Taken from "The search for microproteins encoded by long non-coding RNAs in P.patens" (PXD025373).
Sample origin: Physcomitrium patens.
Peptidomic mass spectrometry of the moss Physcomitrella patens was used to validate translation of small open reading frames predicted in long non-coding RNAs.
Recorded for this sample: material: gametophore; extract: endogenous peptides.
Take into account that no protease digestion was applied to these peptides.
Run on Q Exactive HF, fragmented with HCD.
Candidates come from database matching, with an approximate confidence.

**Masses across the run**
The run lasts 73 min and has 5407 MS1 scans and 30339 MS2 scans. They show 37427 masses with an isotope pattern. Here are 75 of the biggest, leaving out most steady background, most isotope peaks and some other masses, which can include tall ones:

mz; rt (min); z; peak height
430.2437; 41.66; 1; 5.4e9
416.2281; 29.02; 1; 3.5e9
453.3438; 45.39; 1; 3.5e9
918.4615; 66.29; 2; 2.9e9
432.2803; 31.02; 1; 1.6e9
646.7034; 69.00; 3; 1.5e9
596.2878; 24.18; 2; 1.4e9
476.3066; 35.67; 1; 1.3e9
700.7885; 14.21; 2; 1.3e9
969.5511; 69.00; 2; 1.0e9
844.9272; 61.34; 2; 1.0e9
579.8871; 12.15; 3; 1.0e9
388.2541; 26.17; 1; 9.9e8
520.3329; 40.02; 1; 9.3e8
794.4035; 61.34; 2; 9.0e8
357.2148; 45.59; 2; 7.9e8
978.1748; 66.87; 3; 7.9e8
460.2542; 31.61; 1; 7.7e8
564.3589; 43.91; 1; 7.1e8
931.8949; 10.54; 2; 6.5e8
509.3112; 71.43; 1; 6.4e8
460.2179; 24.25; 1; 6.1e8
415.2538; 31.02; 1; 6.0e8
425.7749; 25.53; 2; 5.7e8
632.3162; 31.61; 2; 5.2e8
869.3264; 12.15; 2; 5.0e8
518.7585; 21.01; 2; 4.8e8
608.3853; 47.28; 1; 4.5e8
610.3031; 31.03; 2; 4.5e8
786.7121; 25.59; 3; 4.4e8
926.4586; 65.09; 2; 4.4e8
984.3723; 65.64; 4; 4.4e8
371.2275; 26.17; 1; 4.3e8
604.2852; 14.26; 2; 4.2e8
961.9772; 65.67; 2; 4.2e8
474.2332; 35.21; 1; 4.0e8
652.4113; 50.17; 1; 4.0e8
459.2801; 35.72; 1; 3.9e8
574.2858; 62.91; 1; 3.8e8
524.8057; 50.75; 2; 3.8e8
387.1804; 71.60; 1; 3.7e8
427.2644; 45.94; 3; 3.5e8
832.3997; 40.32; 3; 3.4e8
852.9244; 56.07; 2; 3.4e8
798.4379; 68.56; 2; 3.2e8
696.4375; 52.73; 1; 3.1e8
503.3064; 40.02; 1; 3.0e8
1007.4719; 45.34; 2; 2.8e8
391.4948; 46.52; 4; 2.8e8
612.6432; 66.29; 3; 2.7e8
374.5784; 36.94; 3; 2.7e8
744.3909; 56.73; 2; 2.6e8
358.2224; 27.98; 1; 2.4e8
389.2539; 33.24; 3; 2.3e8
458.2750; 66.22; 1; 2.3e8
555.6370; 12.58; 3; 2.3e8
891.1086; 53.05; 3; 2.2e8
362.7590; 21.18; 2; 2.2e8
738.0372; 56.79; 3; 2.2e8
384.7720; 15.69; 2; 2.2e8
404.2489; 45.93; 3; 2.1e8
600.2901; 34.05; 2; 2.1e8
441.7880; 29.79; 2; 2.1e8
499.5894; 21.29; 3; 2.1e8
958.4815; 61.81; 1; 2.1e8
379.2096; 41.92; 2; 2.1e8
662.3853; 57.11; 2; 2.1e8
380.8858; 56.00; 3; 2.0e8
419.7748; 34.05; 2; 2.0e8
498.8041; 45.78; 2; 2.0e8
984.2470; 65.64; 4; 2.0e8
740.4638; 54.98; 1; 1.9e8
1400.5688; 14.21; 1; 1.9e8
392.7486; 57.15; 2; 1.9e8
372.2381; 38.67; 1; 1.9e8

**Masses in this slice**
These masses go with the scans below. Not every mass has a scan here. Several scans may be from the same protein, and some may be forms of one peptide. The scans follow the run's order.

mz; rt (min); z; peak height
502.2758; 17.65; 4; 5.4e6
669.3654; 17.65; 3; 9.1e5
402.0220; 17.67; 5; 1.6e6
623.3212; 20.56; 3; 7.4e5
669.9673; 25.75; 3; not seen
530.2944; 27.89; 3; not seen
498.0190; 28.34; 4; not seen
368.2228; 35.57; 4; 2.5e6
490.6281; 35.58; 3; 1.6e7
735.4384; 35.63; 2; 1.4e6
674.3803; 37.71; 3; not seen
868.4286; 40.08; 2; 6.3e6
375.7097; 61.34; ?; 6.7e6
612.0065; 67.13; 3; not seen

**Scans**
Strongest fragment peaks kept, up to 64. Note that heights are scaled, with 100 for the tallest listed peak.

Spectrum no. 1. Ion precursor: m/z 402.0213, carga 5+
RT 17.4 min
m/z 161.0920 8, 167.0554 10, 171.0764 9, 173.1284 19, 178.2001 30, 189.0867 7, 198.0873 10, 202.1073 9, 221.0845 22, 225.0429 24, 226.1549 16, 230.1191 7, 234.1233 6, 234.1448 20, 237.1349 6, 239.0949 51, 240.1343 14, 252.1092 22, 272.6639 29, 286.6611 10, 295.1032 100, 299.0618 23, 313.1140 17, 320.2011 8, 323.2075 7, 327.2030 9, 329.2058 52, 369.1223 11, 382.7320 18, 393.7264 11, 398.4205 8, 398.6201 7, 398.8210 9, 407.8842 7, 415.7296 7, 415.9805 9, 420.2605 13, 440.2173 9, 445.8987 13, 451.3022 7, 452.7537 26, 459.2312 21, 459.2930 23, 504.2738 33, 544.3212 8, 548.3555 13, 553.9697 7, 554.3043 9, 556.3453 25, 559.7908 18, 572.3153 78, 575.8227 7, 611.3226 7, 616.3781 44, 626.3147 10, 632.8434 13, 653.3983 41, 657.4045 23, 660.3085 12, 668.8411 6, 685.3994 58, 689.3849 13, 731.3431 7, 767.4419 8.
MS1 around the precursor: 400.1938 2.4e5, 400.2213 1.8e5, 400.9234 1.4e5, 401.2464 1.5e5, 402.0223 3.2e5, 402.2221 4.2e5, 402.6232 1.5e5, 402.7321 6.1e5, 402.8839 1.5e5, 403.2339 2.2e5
Fragment matches: {"y6": 653.3983, "y8 2+": 452.7537, "y5": 556.3453, "y4": 459.2930, "y2": 234.1448, "y11 2+": 632.8434, "b6-NH3": 626.3147, "b2-H2O": 198.0873, "y6 2+": 327.2030, "b4-H2O": 440.2173, "precursor-NH3 5+ M+1": 398.8210, "y7": 767.4419, "precursor-H2O 5+": 398.4205, "b11-H2O 2+": 611.3226, "y10 2+": 575.8227, "precursor-NH3 5+": 398.6201, "b12-NH3 2+": 668.8411}
Putative IDs: {"QSIEKGVNFVHNPPPKKS": 0.90}

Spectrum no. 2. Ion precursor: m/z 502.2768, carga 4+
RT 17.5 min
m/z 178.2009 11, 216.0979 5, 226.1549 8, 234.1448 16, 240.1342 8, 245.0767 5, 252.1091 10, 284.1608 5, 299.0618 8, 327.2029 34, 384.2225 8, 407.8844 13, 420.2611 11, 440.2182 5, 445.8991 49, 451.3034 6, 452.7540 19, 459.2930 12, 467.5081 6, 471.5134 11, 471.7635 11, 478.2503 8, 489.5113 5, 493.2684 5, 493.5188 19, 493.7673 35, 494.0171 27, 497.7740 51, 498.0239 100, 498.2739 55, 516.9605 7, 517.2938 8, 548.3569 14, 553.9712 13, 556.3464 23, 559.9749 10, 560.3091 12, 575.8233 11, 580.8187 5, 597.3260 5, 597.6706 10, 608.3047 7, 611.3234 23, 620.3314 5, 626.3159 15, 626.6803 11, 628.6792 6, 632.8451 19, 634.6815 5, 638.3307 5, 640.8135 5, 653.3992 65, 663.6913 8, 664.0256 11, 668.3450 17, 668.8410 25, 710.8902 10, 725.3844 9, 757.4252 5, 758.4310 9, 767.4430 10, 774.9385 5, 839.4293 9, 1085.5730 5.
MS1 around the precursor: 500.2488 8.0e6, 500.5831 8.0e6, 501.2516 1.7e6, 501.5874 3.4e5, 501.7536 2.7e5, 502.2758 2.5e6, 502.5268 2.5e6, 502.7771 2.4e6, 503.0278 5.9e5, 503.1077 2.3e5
The same neutral mass as scan 1, in a different charge state and at about the same time. Shared peaks include scan 1's y4, y5, y6, y6 2+, y7, y8 2+, y10 2+ and y11 2+.
Fragment matches: {"precursor-NH3 4+": 498.0239, "y6": 653.3992, "precursor-NH3 4+ M+1": 498.2739, "precursor-H2O 4+": 497.7740, "y6 2+": 327.2029, "b12-NH3 2+": 668.8410, "b11-H2O 2+": 611.3234, "y5": 556.3464, "y11 2+": 632.8451, "y8 2+": 452.7540, "b12-H2O 2+": 668.3450, "y2": 234.1448, "b6-NH3": 626.3159, "internal-PPPKK": 548.3569, "y15 3+ M+1": 560.3091, "y4": 459.2930, "internal-PPPK": 420.2611, "y10 2+": 575.8233, "y17 3+": 626.6803, "internal-HN": 252.1091, "y7": 767.4430, "y15 3+": 559.9749, "y13 2+": 710.8902, "y16 3+": 597.6706, "b8-NH3": 839.4293, "b7-NH3": 725.3844, "y7 2+": 384.2225, "y14 3+ M+1": 517.2938, "internal-PK": 226.1549, "y14 3+": 516.9605, "internal-PPKK": 451.3034, "b11 2+": 620.3314, "b4-H2O": 440.2182, "y14 2+": 774.9385, "b10-NH3": 1085.5730, "b2": 216.0979}
Putative IDs: {"QSIEKGVNFVHNPPPKKS": 0.99}

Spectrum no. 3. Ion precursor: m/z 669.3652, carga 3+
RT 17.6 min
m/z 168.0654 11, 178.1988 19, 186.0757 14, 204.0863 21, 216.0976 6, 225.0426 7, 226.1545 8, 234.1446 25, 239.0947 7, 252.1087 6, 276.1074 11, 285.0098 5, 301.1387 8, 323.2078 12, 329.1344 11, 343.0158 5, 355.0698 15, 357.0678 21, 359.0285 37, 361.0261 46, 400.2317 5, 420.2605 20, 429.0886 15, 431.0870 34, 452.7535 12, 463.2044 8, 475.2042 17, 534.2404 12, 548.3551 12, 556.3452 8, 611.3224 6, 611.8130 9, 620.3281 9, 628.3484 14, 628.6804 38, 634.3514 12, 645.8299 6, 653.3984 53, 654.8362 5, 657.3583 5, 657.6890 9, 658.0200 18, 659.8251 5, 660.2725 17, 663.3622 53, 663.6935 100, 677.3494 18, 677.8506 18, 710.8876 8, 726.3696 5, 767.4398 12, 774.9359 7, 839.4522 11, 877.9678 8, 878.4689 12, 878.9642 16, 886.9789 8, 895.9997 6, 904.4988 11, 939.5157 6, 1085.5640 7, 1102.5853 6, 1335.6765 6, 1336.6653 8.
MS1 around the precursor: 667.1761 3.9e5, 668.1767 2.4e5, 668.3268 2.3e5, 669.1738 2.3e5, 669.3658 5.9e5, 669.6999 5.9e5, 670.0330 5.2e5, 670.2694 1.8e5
The same neutral mass as scan 1, in a different charge state and at about the same time. Shared peaks include scan 1's y2, y5, y6, y7 and y8 2+.
Fragment matches: {"precursor-NH3 3+": 663.6935, "y6": 653.3984, "precursor-H2O 3+": 663.3622, "y2": 234.1446, "internal-PPPK": 420.2605, "b12 2+ M+1": 677.8506, "b12 2+": 677.3494, "b16-NH3 2+ M+1": 878.9642, "b16-NH3 2+": 878.4689, "y8 2+": 452.7535, "internal-PPK": 323.2078, "internal-PPPKK": 548.3551, "y7": 767.4398, "y15 2+": 839.4522, "y8": 904.4988, "b11-NH3 2+": 611.8130, "b11 2+": 620.3281, "b12-NH3": 1336.6653, "y13 2+": 710.8876, "b16 2+": 886.9789, "y5": 556.3452, "internal-PK": 226.1545, "b16-H2O 2+": 877.9678, "y14 2+": 774.9359, "b10-NH3": 1085.5640, "y16 2+": 895.9997, "b10": 1102.5853, "y17 2+": 939.5157, "b11-H2O 2+": 611.3224, "b2": 216.0976, "internal-HN": 252.1087, "b12-H2O": 1335.6765}
Putative IDs: {"QSIEKGVNFVHNPPPKKS": 0.99}

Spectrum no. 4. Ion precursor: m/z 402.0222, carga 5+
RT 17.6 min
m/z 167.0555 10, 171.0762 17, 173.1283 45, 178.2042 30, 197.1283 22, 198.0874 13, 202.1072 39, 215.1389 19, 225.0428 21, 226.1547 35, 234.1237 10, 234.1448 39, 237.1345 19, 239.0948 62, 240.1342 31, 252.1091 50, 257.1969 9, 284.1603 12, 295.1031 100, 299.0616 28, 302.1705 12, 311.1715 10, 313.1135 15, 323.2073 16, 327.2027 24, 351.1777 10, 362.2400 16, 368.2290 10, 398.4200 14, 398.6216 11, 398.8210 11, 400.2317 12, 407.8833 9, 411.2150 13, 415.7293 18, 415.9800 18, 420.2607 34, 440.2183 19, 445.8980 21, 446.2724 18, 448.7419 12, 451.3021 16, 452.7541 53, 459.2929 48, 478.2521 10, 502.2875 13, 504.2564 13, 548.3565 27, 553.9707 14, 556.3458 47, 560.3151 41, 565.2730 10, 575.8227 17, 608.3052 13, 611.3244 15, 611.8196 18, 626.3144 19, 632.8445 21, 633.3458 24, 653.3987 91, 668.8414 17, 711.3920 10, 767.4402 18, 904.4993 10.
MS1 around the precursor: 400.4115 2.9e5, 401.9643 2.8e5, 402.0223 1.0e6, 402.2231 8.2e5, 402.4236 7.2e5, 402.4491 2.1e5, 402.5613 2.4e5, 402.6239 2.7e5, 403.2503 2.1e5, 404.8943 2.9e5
Same neutral mass as scan 3, in a different charge state and at about the same time. The peaks in common include that scan's y2, y5, y6, y7, y8 and y8 2+.
Fragment matches: {"y6": 653.3987, "y8 2+": 452.7541, "y4": 459.2929, "y5": 556.3458, "y2": 234.1448, "internal-PPPK": 420.2607, "internal-PPPKK": 548.3565, "y11 2+ M+1": 633.3458, "y6 2+": 327.2027, "y11 2+": 632.8445, "b4-H2O": 440.2183, "b6-NH3": 626.3144, "b11-NH3 2+": 611.8196, "y7": 767.4402, "y10 2+": 575.8227, "b12-NH3 2+": 668.8414, "internal-PPK": 323.2073, "internal-PPKK": 451.3021, "y3": 362.2400, "b11-H2O 2+": 611.3244, "precursor-H2O 5+": 398.4200, "b2-H2O": 198.0874, "y9 2+": 502.2875, "y8 3+": 302.1705, "precursor-NH3 5+": 398.6216, "precursor-NH3 5+ M+1": 398.8210, "b3-H2O": 311.1715, "internal-VHN": 351.1777, "y8": 904.4993}
Putative IDs: {"QSIEKGVNFVHNPPPKKS": 0.99}

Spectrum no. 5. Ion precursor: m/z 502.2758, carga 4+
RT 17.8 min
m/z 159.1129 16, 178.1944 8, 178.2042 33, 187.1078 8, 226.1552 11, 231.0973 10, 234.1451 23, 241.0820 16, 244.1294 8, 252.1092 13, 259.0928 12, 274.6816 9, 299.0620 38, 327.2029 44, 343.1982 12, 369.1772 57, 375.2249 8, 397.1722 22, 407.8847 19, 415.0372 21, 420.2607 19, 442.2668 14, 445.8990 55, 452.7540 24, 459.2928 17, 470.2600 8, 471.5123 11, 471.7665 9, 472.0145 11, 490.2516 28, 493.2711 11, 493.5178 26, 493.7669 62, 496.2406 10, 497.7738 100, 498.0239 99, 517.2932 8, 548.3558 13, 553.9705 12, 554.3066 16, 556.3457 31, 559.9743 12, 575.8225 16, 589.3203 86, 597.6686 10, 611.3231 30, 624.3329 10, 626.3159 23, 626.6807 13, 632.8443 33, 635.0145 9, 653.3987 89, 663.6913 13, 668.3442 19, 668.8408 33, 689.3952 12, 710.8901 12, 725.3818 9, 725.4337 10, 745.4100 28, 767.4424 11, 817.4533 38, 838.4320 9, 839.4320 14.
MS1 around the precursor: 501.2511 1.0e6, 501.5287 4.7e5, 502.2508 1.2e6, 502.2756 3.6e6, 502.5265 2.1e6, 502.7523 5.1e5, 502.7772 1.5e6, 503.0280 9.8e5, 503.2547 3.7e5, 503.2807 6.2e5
The same neutral mass as scan 3, in a different charge state and at about the same time. The peaks in common include that scan's y2, y5, y6, y7, y8 2+ and y13 2+.
Fragment matches: {"precursor-H2O 4+": 497.7738, "precursor-NH3 4+": 498.0239, "y6": 653.3987, "y6 2+": 327.2029, "y11 2+": 632.8443, "b12-NH3 2+": 668.8408, "y5": 556.3457, "b11-H2O 2+": 611.3231, "y8 2+": 452.7540, "y2": 234.1451, "b6-NH3": 626.3159, "b12-H2O 2+": 668.3442, "internal-PPPK": 420.2607, "y4": 459.2928, "y10 2+": 575.8225, "b8-NH3": 839.4320, "y4-NH3": 442.2668, "y17 3+": 626.6807, "internal-PPPKK": 548.3558, "internal-HN": 252.1092, "y13 2+": 710.8901, "y15 3+": 559.9743, "internal-PK": 226.1552, "y7": 767.4424, "y16 3+": 597.6686, "y11-NH3 2+": 624.3329, "b7-NH3": 725.3818, "y17 4+": 470.2600}
Putative IDs: {"QSIEKGVNFVHNPPPKKS": 0.99}

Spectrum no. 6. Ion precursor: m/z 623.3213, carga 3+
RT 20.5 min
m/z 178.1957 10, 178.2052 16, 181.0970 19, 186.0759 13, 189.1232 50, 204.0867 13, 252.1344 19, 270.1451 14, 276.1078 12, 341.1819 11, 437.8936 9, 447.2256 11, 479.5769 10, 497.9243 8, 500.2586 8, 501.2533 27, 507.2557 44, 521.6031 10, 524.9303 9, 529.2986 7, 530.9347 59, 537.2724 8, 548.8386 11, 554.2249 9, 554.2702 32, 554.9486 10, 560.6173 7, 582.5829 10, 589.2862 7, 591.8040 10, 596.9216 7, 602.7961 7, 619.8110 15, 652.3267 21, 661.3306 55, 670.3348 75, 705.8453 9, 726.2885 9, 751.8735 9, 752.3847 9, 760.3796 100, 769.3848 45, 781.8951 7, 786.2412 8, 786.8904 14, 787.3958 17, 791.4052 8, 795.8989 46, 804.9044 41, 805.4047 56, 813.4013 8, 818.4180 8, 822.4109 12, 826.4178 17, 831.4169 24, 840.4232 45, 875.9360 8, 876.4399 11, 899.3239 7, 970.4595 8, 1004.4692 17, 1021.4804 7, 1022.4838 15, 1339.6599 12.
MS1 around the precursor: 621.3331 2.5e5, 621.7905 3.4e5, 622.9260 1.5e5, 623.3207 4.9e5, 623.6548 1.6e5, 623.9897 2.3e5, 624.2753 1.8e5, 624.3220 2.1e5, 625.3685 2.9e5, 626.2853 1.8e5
Fragment matches: {"b15-H2O 2+": 760.3796, "b13 2+": 670.3348, "b16 2+ M+1": 805.4047, "b13-H2O 2+": 661.3306, "y2": 189.1232, "b16-H2O 2+": 795.8989, "b15 2+": 769.3848, "b17 2+": 840.4232, "b16 2+": 804.9044, "b10-NH3 2+": 501.2533, "b17-H2O 2+": 831.4169, "internal-PTA-H2O": 252.1344, "b12 2+": 619.8110, "internal-PTA": 270.1451, "b13": 1339.6599, "internal-PTAA": 341.1819, "b18 2+ M+1": 876.4399, "b18 2+": 875.9360, "b5": 500.2586, "y6": 529.2986}
Putative IDs: {"RSANAKTSTTYGTPTAAAV": 0.90}

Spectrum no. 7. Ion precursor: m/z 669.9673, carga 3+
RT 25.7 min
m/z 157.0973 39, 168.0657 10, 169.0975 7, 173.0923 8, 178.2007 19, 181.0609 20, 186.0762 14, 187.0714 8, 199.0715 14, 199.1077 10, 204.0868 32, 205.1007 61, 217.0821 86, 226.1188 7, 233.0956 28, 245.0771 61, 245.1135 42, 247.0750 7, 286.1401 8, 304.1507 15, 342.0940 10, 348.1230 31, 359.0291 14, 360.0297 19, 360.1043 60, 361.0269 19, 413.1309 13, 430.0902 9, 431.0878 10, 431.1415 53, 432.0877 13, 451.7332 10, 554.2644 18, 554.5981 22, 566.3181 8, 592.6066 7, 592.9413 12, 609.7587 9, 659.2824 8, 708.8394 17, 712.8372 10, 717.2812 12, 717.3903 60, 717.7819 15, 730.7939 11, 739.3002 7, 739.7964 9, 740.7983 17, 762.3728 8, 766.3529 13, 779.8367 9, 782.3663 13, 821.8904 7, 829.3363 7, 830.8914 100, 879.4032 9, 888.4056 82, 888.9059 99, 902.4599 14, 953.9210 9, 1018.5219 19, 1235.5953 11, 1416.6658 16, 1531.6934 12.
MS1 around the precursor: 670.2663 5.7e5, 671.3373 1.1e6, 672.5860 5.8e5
Fragment matches: {"y14 2+": 830.8914, "y15 2+ M+1": 888.9059, "y15 2+": 888.4056, "a2": 205.1007, "y2": 245.1135, "b3": 348.1230, "b2": 233.0956, "y14 3+ M+1": 554.5981, "y14 3+": 554.2644, "y13 2+": 782.3663, "y15 3+ M+1": 592.9413, "y15-H2O 2+": 879.4032, "y16 2+": 953.9210, "y15 3+": 592.6066, "y14-H2O 2+": 821.8904}
Putative IDs: {"TMDPTEEEKEMAKKDPE": 0.90}

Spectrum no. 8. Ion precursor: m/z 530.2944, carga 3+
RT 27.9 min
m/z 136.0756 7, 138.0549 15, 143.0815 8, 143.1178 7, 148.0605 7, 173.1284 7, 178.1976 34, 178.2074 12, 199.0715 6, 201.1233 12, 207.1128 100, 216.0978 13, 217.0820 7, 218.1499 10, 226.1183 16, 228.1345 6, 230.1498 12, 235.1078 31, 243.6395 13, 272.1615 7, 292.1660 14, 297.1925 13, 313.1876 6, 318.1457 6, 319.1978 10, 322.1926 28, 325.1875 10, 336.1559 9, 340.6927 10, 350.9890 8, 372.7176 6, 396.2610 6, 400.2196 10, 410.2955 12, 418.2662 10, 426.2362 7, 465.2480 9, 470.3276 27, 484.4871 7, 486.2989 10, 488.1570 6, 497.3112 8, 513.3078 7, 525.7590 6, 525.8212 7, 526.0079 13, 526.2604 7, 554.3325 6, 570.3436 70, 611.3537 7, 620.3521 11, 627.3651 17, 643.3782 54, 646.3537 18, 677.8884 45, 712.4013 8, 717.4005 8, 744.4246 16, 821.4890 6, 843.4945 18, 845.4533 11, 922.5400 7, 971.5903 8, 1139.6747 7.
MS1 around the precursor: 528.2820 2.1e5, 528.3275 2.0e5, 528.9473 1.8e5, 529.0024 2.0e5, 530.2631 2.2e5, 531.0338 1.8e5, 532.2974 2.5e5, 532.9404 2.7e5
Fragment matches: {"a2": 207.1128, "y11 2+": 570.3436, "y6": 643.3782, "y13 2+": 677.8884, "b2": 235.1078, "y6 2+": 322.1926, "y8": 843.4945, "y12 2+": 627.3651, "y7": 744.4246, "internal-PQ": 226.1183, "internal-TN": 216.0978, "internal-PAK": 297.1925, "internal-TK": 230.1498, "y2-NH3": 201.1233, "b8": 845.4533, "y9 2+": 486.2989, "y3": 319.1978, "y2": 218.1499, "y4": 418.2662, "internal-PQV": 325.1875, "b3": 336.1559, "y9": 971.5903, "internal-PAKVT": 497.3112, "y10-NH3 2+": 513.3078, "internal-VTPQ": 426.2362, "y11": 1139.6747, "b3-H2O": 318.1457, "internal-PAKV": 396.2610, "y7 2+": 372.7176, "internal-PQVTK": 554.3325, "internal-QV": 228.1345, "y6-H2O 2+": 313.1876}
Putative IDs: {"SFTNPAKVTPQVTKA": 0.99}

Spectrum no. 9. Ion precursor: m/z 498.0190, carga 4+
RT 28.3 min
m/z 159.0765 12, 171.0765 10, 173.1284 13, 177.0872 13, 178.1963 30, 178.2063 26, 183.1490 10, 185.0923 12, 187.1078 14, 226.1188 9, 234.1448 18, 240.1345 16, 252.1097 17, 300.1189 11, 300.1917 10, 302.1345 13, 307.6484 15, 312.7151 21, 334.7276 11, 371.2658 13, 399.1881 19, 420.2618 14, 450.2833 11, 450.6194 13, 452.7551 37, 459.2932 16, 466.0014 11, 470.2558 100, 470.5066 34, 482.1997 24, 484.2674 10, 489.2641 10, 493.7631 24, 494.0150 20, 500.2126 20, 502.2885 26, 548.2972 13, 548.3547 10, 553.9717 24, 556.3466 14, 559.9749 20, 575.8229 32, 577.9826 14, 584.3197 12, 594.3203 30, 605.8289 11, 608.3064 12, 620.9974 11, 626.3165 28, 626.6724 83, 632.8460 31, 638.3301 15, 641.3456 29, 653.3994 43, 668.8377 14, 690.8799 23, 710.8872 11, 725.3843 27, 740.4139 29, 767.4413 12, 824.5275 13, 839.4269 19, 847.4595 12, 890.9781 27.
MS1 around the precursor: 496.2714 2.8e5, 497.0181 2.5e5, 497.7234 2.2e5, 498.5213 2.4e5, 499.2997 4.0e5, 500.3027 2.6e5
Compared with scan 1, the neutral mass is about 17.02 Da lighter. The peaks in common include that scan's y2, y4, y5, y6, y7, y8 2+, y10 2+ and y11 2+.
Fragment matches: {"y6": 653.3994, "y8 2+": 452.7551, "y10 2+": 575.8229, "y11 2+": 632.8460, "b6": 626.3165, "b7": 725.3843, "y9 2+": 502.2885, "precursor-NH3 4+": 493.7631, "precursor-NH3 4+ M+1": 494.0150, "y15 3+": 559.9749, "b8": 839.4269, "y2": 234.1448, "y4": 459.2932, "y5": 556.3466, "internal-PPPK": 420.2618, "b12 2+": 668.8377, "y7": 767.4413, "b6-H2O": 608.3064, "y13 2+": 710.8872, "a2": 171.0765, "internal-PPPKK": 548.3547}
Putative IDs: {"(-17.03)-QSIEKGVNFVHNPPPKKS": 0.99}

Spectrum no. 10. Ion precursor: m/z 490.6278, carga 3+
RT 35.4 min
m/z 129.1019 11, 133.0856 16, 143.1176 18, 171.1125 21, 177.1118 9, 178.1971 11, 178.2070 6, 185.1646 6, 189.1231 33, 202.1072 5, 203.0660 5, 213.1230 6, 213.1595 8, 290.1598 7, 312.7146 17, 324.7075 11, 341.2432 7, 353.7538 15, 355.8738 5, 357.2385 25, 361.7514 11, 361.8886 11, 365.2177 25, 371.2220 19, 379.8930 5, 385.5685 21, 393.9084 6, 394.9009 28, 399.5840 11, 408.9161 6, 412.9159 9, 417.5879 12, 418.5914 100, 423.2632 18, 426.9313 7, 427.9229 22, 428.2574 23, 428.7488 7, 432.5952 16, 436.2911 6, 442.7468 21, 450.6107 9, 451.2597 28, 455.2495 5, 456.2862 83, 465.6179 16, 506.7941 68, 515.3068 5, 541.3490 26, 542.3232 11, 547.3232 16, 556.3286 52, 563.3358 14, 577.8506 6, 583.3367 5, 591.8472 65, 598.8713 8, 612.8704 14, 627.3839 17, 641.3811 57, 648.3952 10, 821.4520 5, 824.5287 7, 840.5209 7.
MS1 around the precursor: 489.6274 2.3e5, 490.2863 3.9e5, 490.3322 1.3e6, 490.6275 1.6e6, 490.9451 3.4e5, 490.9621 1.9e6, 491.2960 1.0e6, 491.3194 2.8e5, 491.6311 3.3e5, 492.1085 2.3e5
Fragment matches: {"b10 2+": 506.7941, "b12 2+": 591.8472, "b13 2+": 641.3811, "b11 2+": 556.3286, "y2": 189.1231, "b9 2+": 442.7468, "y2-H2O": 171.1125, "b11-H2O 2+": 547.3232, "b6": 583.3367, "y11 2+": 515.3068}
Putative IDs: {"RARGAAPGFKVAVLG": 0.99}

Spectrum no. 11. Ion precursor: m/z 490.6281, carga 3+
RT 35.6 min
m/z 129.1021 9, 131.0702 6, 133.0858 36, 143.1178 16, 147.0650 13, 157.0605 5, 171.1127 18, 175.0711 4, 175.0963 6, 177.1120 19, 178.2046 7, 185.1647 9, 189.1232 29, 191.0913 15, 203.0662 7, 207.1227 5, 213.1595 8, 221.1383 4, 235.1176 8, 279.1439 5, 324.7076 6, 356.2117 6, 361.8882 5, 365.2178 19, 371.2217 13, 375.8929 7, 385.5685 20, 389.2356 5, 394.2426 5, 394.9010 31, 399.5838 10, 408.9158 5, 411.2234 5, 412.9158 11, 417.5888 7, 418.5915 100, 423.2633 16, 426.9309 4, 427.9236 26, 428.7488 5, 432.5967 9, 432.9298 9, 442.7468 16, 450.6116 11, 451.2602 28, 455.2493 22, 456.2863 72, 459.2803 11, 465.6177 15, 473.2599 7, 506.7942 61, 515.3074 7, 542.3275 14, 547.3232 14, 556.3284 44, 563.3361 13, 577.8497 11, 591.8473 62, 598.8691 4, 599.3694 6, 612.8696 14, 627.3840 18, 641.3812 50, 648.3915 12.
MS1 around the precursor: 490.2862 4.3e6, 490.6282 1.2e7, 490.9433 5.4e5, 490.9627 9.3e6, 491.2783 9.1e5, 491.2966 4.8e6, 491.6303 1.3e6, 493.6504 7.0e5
Same precursor as scan 10 and at about the same time. Recurring here: that scan's b9 2+, b10 2+, b11 2+, b12 2+, b13 2+, y2 and y11 2+.
Fragment matches: {"b12 2+": 591.8473, "b10 2+": 506.7942, "b13 2+": 641.3812, "b11 2+": 556.3284, "y2": 189.1232, "y2-H2O": 171.1127, "b9 2+": 442.7468, "b11-H2O 2+": 547.3232, "y11 2+": 515.3074, "b4 2+": 221.1383}
Putative IDs: {"RARGAAPGFKVAVLG": 0.90}

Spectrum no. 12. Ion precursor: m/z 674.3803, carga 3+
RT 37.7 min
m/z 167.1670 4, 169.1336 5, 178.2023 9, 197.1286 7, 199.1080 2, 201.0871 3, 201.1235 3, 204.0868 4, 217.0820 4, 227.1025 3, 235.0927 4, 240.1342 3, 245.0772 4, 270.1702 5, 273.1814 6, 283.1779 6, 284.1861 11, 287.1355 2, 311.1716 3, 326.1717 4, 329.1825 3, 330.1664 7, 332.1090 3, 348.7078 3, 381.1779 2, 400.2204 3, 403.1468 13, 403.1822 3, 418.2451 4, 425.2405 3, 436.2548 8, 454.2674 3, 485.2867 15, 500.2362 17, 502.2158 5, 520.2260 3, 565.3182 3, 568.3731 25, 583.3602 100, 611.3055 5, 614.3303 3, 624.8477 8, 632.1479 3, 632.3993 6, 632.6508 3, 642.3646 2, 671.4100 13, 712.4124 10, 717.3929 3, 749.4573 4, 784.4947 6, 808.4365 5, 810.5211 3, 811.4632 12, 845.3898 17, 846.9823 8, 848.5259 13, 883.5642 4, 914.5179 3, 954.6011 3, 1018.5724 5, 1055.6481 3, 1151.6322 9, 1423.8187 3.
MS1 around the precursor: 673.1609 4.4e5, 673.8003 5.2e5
Fragment matches: {"y6": 671.4100, "y16 2+": 811.4632, "y14 2+": 712.4124, "y17 2+": 846.9823, "y7": 784.4947, "y8": 883.5642, "y10": 1055.6481, "b4": 400.2204, "b2": 201.1235, "b3": 329.1825, "y9": 954.6011, "b3-H2O": 311.1716, "y14": 1423.8187}
Putative IDs: {"ISQAPTPAAETAVIPVEAKK": 0.90}

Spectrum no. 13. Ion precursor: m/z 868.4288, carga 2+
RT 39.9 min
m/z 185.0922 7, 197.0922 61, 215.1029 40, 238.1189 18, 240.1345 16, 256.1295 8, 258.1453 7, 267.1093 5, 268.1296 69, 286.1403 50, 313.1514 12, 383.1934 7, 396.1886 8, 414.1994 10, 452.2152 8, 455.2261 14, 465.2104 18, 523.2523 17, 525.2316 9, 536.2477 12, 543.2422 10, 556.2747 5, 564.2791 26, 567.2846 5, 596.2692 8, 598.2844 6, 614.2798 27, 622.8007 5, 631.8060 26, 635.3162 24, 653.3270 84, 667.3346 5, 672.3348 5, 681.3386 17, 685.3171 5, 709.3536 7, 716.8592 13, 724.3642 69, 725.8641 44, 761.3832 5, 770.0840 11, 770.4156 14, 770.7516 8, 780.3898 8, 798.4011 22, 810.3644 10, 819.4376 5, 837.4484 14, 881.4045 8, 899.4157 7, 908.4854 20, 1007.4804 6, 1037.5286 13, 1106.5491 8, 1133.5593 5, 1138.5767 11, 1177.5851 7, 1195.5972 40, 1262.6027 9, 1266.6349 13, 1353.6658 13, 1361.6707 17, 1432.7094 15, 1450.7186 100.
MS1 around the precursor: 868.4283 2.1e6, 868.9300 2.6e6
Fragment matches: {"y15": 1450.7186, "y6": 653.3270, "b3-H2O": 268.1296, "y7": 724.3642, "b2-H2O": 197.0922, "b3": 286.1403, "y15 2+": 725.8641, "b2": 215.1029, "y12": 1195.5972, "internal-PTHEV": 564.2791, "y6-H2O": 635.3162, "y9": 908.4854, "internal-APS-H2O": 238.1189, "internal-PTHE": 465.2104, "b6-H2O": 523.2523, "y15-H2O": 1432.7094, "y8": 837.4484, "y4": 455.2261, "y14": 1353.6658, "y10": 1037.5286, "y15-H2O 2+": 716.8592, "y13": 1266.6349, "internal-PSAG": 313.1514, "y11": 1138.5767, "b9-H2O": 810.3644, "internal-PSAGTE": 543.2422, "internal-PSAGT": 414.1994, "b10-H2O": 881.4045, "b5-H2O": 452.2152, "internal-APS": 256.1295, "b10": 899.4157, "b4": 383.1934, "y12-H2O": 1177.5851, "internal-PS": 185.0922, "a3": 258.1453, "b7": 598.2844, "y5": 556.2747, "y8-H2O": 819.4376, "y16 2+": 761.3832, "internal-HE": 267.1093}
Putative IDs: {"(+42.01)-ATAPSAGTEAIAPTHEVA": 0.99}

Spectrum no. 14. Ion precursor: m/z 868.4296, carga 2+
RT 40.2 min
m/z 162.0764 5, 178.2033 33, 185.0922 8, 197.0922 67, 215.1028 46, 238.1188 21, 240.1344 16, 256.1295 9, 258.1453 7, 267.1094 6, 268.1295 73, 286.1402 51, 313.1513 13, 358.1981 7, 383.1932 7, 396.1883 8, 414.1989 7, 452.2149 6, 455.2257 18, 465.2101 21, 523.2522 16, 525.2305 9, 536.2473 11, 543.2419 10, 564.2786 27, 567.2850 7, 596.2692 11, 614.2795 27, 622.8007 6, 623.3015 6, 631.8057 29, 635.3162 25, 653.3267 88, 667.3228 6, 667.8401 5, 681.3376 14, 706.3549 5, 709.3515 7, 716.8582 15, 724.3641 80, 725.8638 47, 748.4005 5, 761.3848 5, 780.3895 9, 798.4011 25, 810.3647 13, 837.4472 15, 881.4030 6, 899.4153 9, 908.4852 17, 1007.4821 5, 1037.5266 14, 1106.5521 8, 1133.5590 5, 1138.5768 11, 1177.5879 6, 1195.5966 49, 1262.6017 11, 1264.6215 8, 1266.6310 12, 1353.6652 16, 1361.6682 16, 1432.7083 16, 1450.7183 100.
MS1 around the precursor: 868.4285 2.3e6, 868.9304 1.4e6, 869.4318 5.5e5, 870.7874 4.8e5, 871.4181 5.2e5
Same precursor as scan 13 and at about the same time. Shared peaks include that scan's y10, y11, y12, y13, y14, y15, y15 2+ and y16 2+.
Fragment matches: {"y15": 1450.7183, "y6": 653.3267, "y7": 724.3641, "b3-H2O": 268.1295, "b2-H2O": 197.0922, "b3": 286.1402, "y12": 1195.5966, "y15 2+": 725.8638, "b2": 215.1028, "internal-PTHEV": 564.2786, "y6-H2O": 635.3162, "internal-PTHE": 465.2101, "internal-APS-H2O": 238.1188, "y4": 455.2257, "y9": 908.4852, "y15-H2O": 1432.7083, "b6-H2O": 523.2522, "y14": 1353.6652, "y15-H2O 2+": 716.8582, "y8": 837.4472, "y10": 1037.5266, "b9-H2O": 810.3647, "internal-PSAG": 313.1513, "y13": 1266.6310, "y11": 1138.5768, "internal-PSAGTE": 543.2419, "b10": 899.4153, "internal-APS": 256.1295, "internal-PS": 185.0922, "a3": 258.1453, "internal-PSAGT": 414.1989, "b4": 383.1932, "b5-H2O": 452.2149, "internal-HE": 267.1094, "y12-H2O": 1177.5879, "b10-H2O": 881.4030, "y7-H2O": 706.3549, "y16 2+": 761.3848}
Putative IDs: {"(+42.01)-ATAPSAGTEAIAPTHEVA": 0.99}

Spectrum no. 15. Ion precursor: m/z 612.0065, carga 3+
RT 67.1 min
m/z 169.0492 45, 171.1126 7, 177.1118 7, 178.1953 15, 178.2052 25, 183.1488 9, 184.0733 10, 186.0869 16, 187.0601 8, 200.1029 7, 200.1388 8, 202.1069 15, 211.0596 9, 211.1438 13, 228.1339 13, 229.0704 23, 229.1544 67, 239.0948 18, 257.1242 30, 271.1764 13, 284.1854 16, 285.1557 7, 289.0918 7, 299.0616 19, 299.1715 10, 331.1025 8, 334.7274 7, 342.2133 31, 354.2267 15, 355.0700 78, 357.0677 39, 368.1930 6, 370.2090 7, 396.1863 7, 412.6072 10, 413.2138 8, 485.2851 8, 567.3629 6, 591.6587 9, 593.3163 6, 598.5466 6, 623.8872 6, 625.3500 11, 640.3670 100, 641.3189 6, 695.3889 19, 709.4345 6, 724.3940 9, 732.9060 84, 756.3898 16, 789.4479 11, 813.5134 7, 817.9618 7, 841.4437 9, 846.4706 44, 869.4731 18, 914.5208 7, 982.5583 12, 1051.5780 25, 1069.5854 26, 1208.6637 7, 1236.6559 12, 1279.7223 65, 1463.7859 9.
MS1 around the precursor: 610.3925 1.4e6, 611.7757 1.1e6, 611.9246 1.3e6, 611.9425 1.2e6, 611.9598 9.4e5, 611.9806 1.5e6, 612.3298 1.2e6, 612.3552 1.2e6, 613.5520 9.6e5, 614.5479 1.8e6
Fragment matches: {"y11 2+": 640.3670, "y13 2+": 732.9060, "y2": 229.1544, "y11": 1279.7223, "y16 2+": 846.4706, "a5": 342.2133, "b4": 257.1242, "y9": 1069.5854, "y9-H2O": 1051.5780, "y12-H2O 2+": 695.3889, "y7": 869.4731, "internal-GQ": 186.0869, "y6": 756.3898, "internal-GGI": 228.1339, "y2-H2O": 211.1438, "y8": 982.5583, "y14 2+": 789.4479, "y5": 625.3500, "internal-IGQ": 299.1715, "y13-NH3 2+": 724.3940, "b3": 200.1029, "internal-GI": 171.1126, "b5": 370.2090, "y15 2+": 817.9618, "internal-GGIG": 285.1557}
Putative IDs: {"AAGGIGQPLSLLMKMHPL": 0.99}

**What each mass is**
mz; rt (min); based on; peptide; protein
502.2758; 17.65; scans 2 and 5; QSIEKGVNFVHNPPPKKS; Malate dehydrogenase (A9RZZ9)
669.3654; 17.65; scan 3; QSIEKGVNFVHNPPPKKS; Malate dehydrogenase (A9RZZ9)
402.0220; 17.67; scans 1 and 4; QSIEKGVNFVHNPPPKKS; Malate dehydrogenase (A9RZZ9)
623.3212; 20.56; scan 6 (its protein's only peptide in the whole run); RSANAKTSTTYGTPTAAAV; Uncharacterized protein (A9TQE2) (rests on one peptide)
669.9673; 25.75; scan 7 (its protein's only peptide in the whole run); TMDPTEEEKEMAKKDPE; Uncharacterized protein (A0A2K1J9K9) (rests on one peptide)
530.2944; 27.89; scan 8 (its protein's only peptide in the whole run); SFTNPAKVTPQVTKA; non-reducing end alpha-L-arabinofuranosidase (A0A2K1J833) (rests on one peptide)
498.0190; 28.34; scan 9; (-17.03)-QSIEKGVNFVHNPPPKKS; Malate dehydrogenase (A9RZZ9)
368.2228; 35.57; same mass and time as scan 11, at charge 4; RARGAAPGFKVAVLG; Malate dehydrogenase (A9RZZ9)
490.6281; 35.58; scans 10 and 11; RARGAAPGFKVAVLG; Malate dehydrogenase (A9RZZ9)
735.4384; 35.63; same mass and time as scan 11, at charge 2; RARGAAPGFKVAVLG; Malate dehydrogenase (A9RZZ9)
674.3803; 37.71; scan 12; ISQAPTPAAETAVIPVEAKK; Remorin C-terminal domain-containing protein (A0A2K1JUP7)
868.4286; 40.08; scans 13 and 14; (+42.01)-ATAPSAGTEAIAPTHEVA; Remorin C-terminal domain-containing protein (A0A2K1JUP7)
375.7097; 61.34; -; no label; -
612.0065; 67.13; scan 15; AAGGIGQPLSLLMKMHPL; Malate dehydrogenase (A9RZZ9)

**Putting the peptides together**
- Scans 1, 2, 3, 4, 5, 9, 10, 11 and 15: 3 peptides of Malate dehydrogenase (LOC112283037, A9RZZ9). These scans cover residues 36-68 and 344-361 of its 361 residues.
- Scans 12, 13 and 14: 2 peptides of Remorin C-terminal domain-containing protein (LOC112288769, A0A2K1JUP7). These scans cover residues 2-19 and 32-51 of its 187 residues.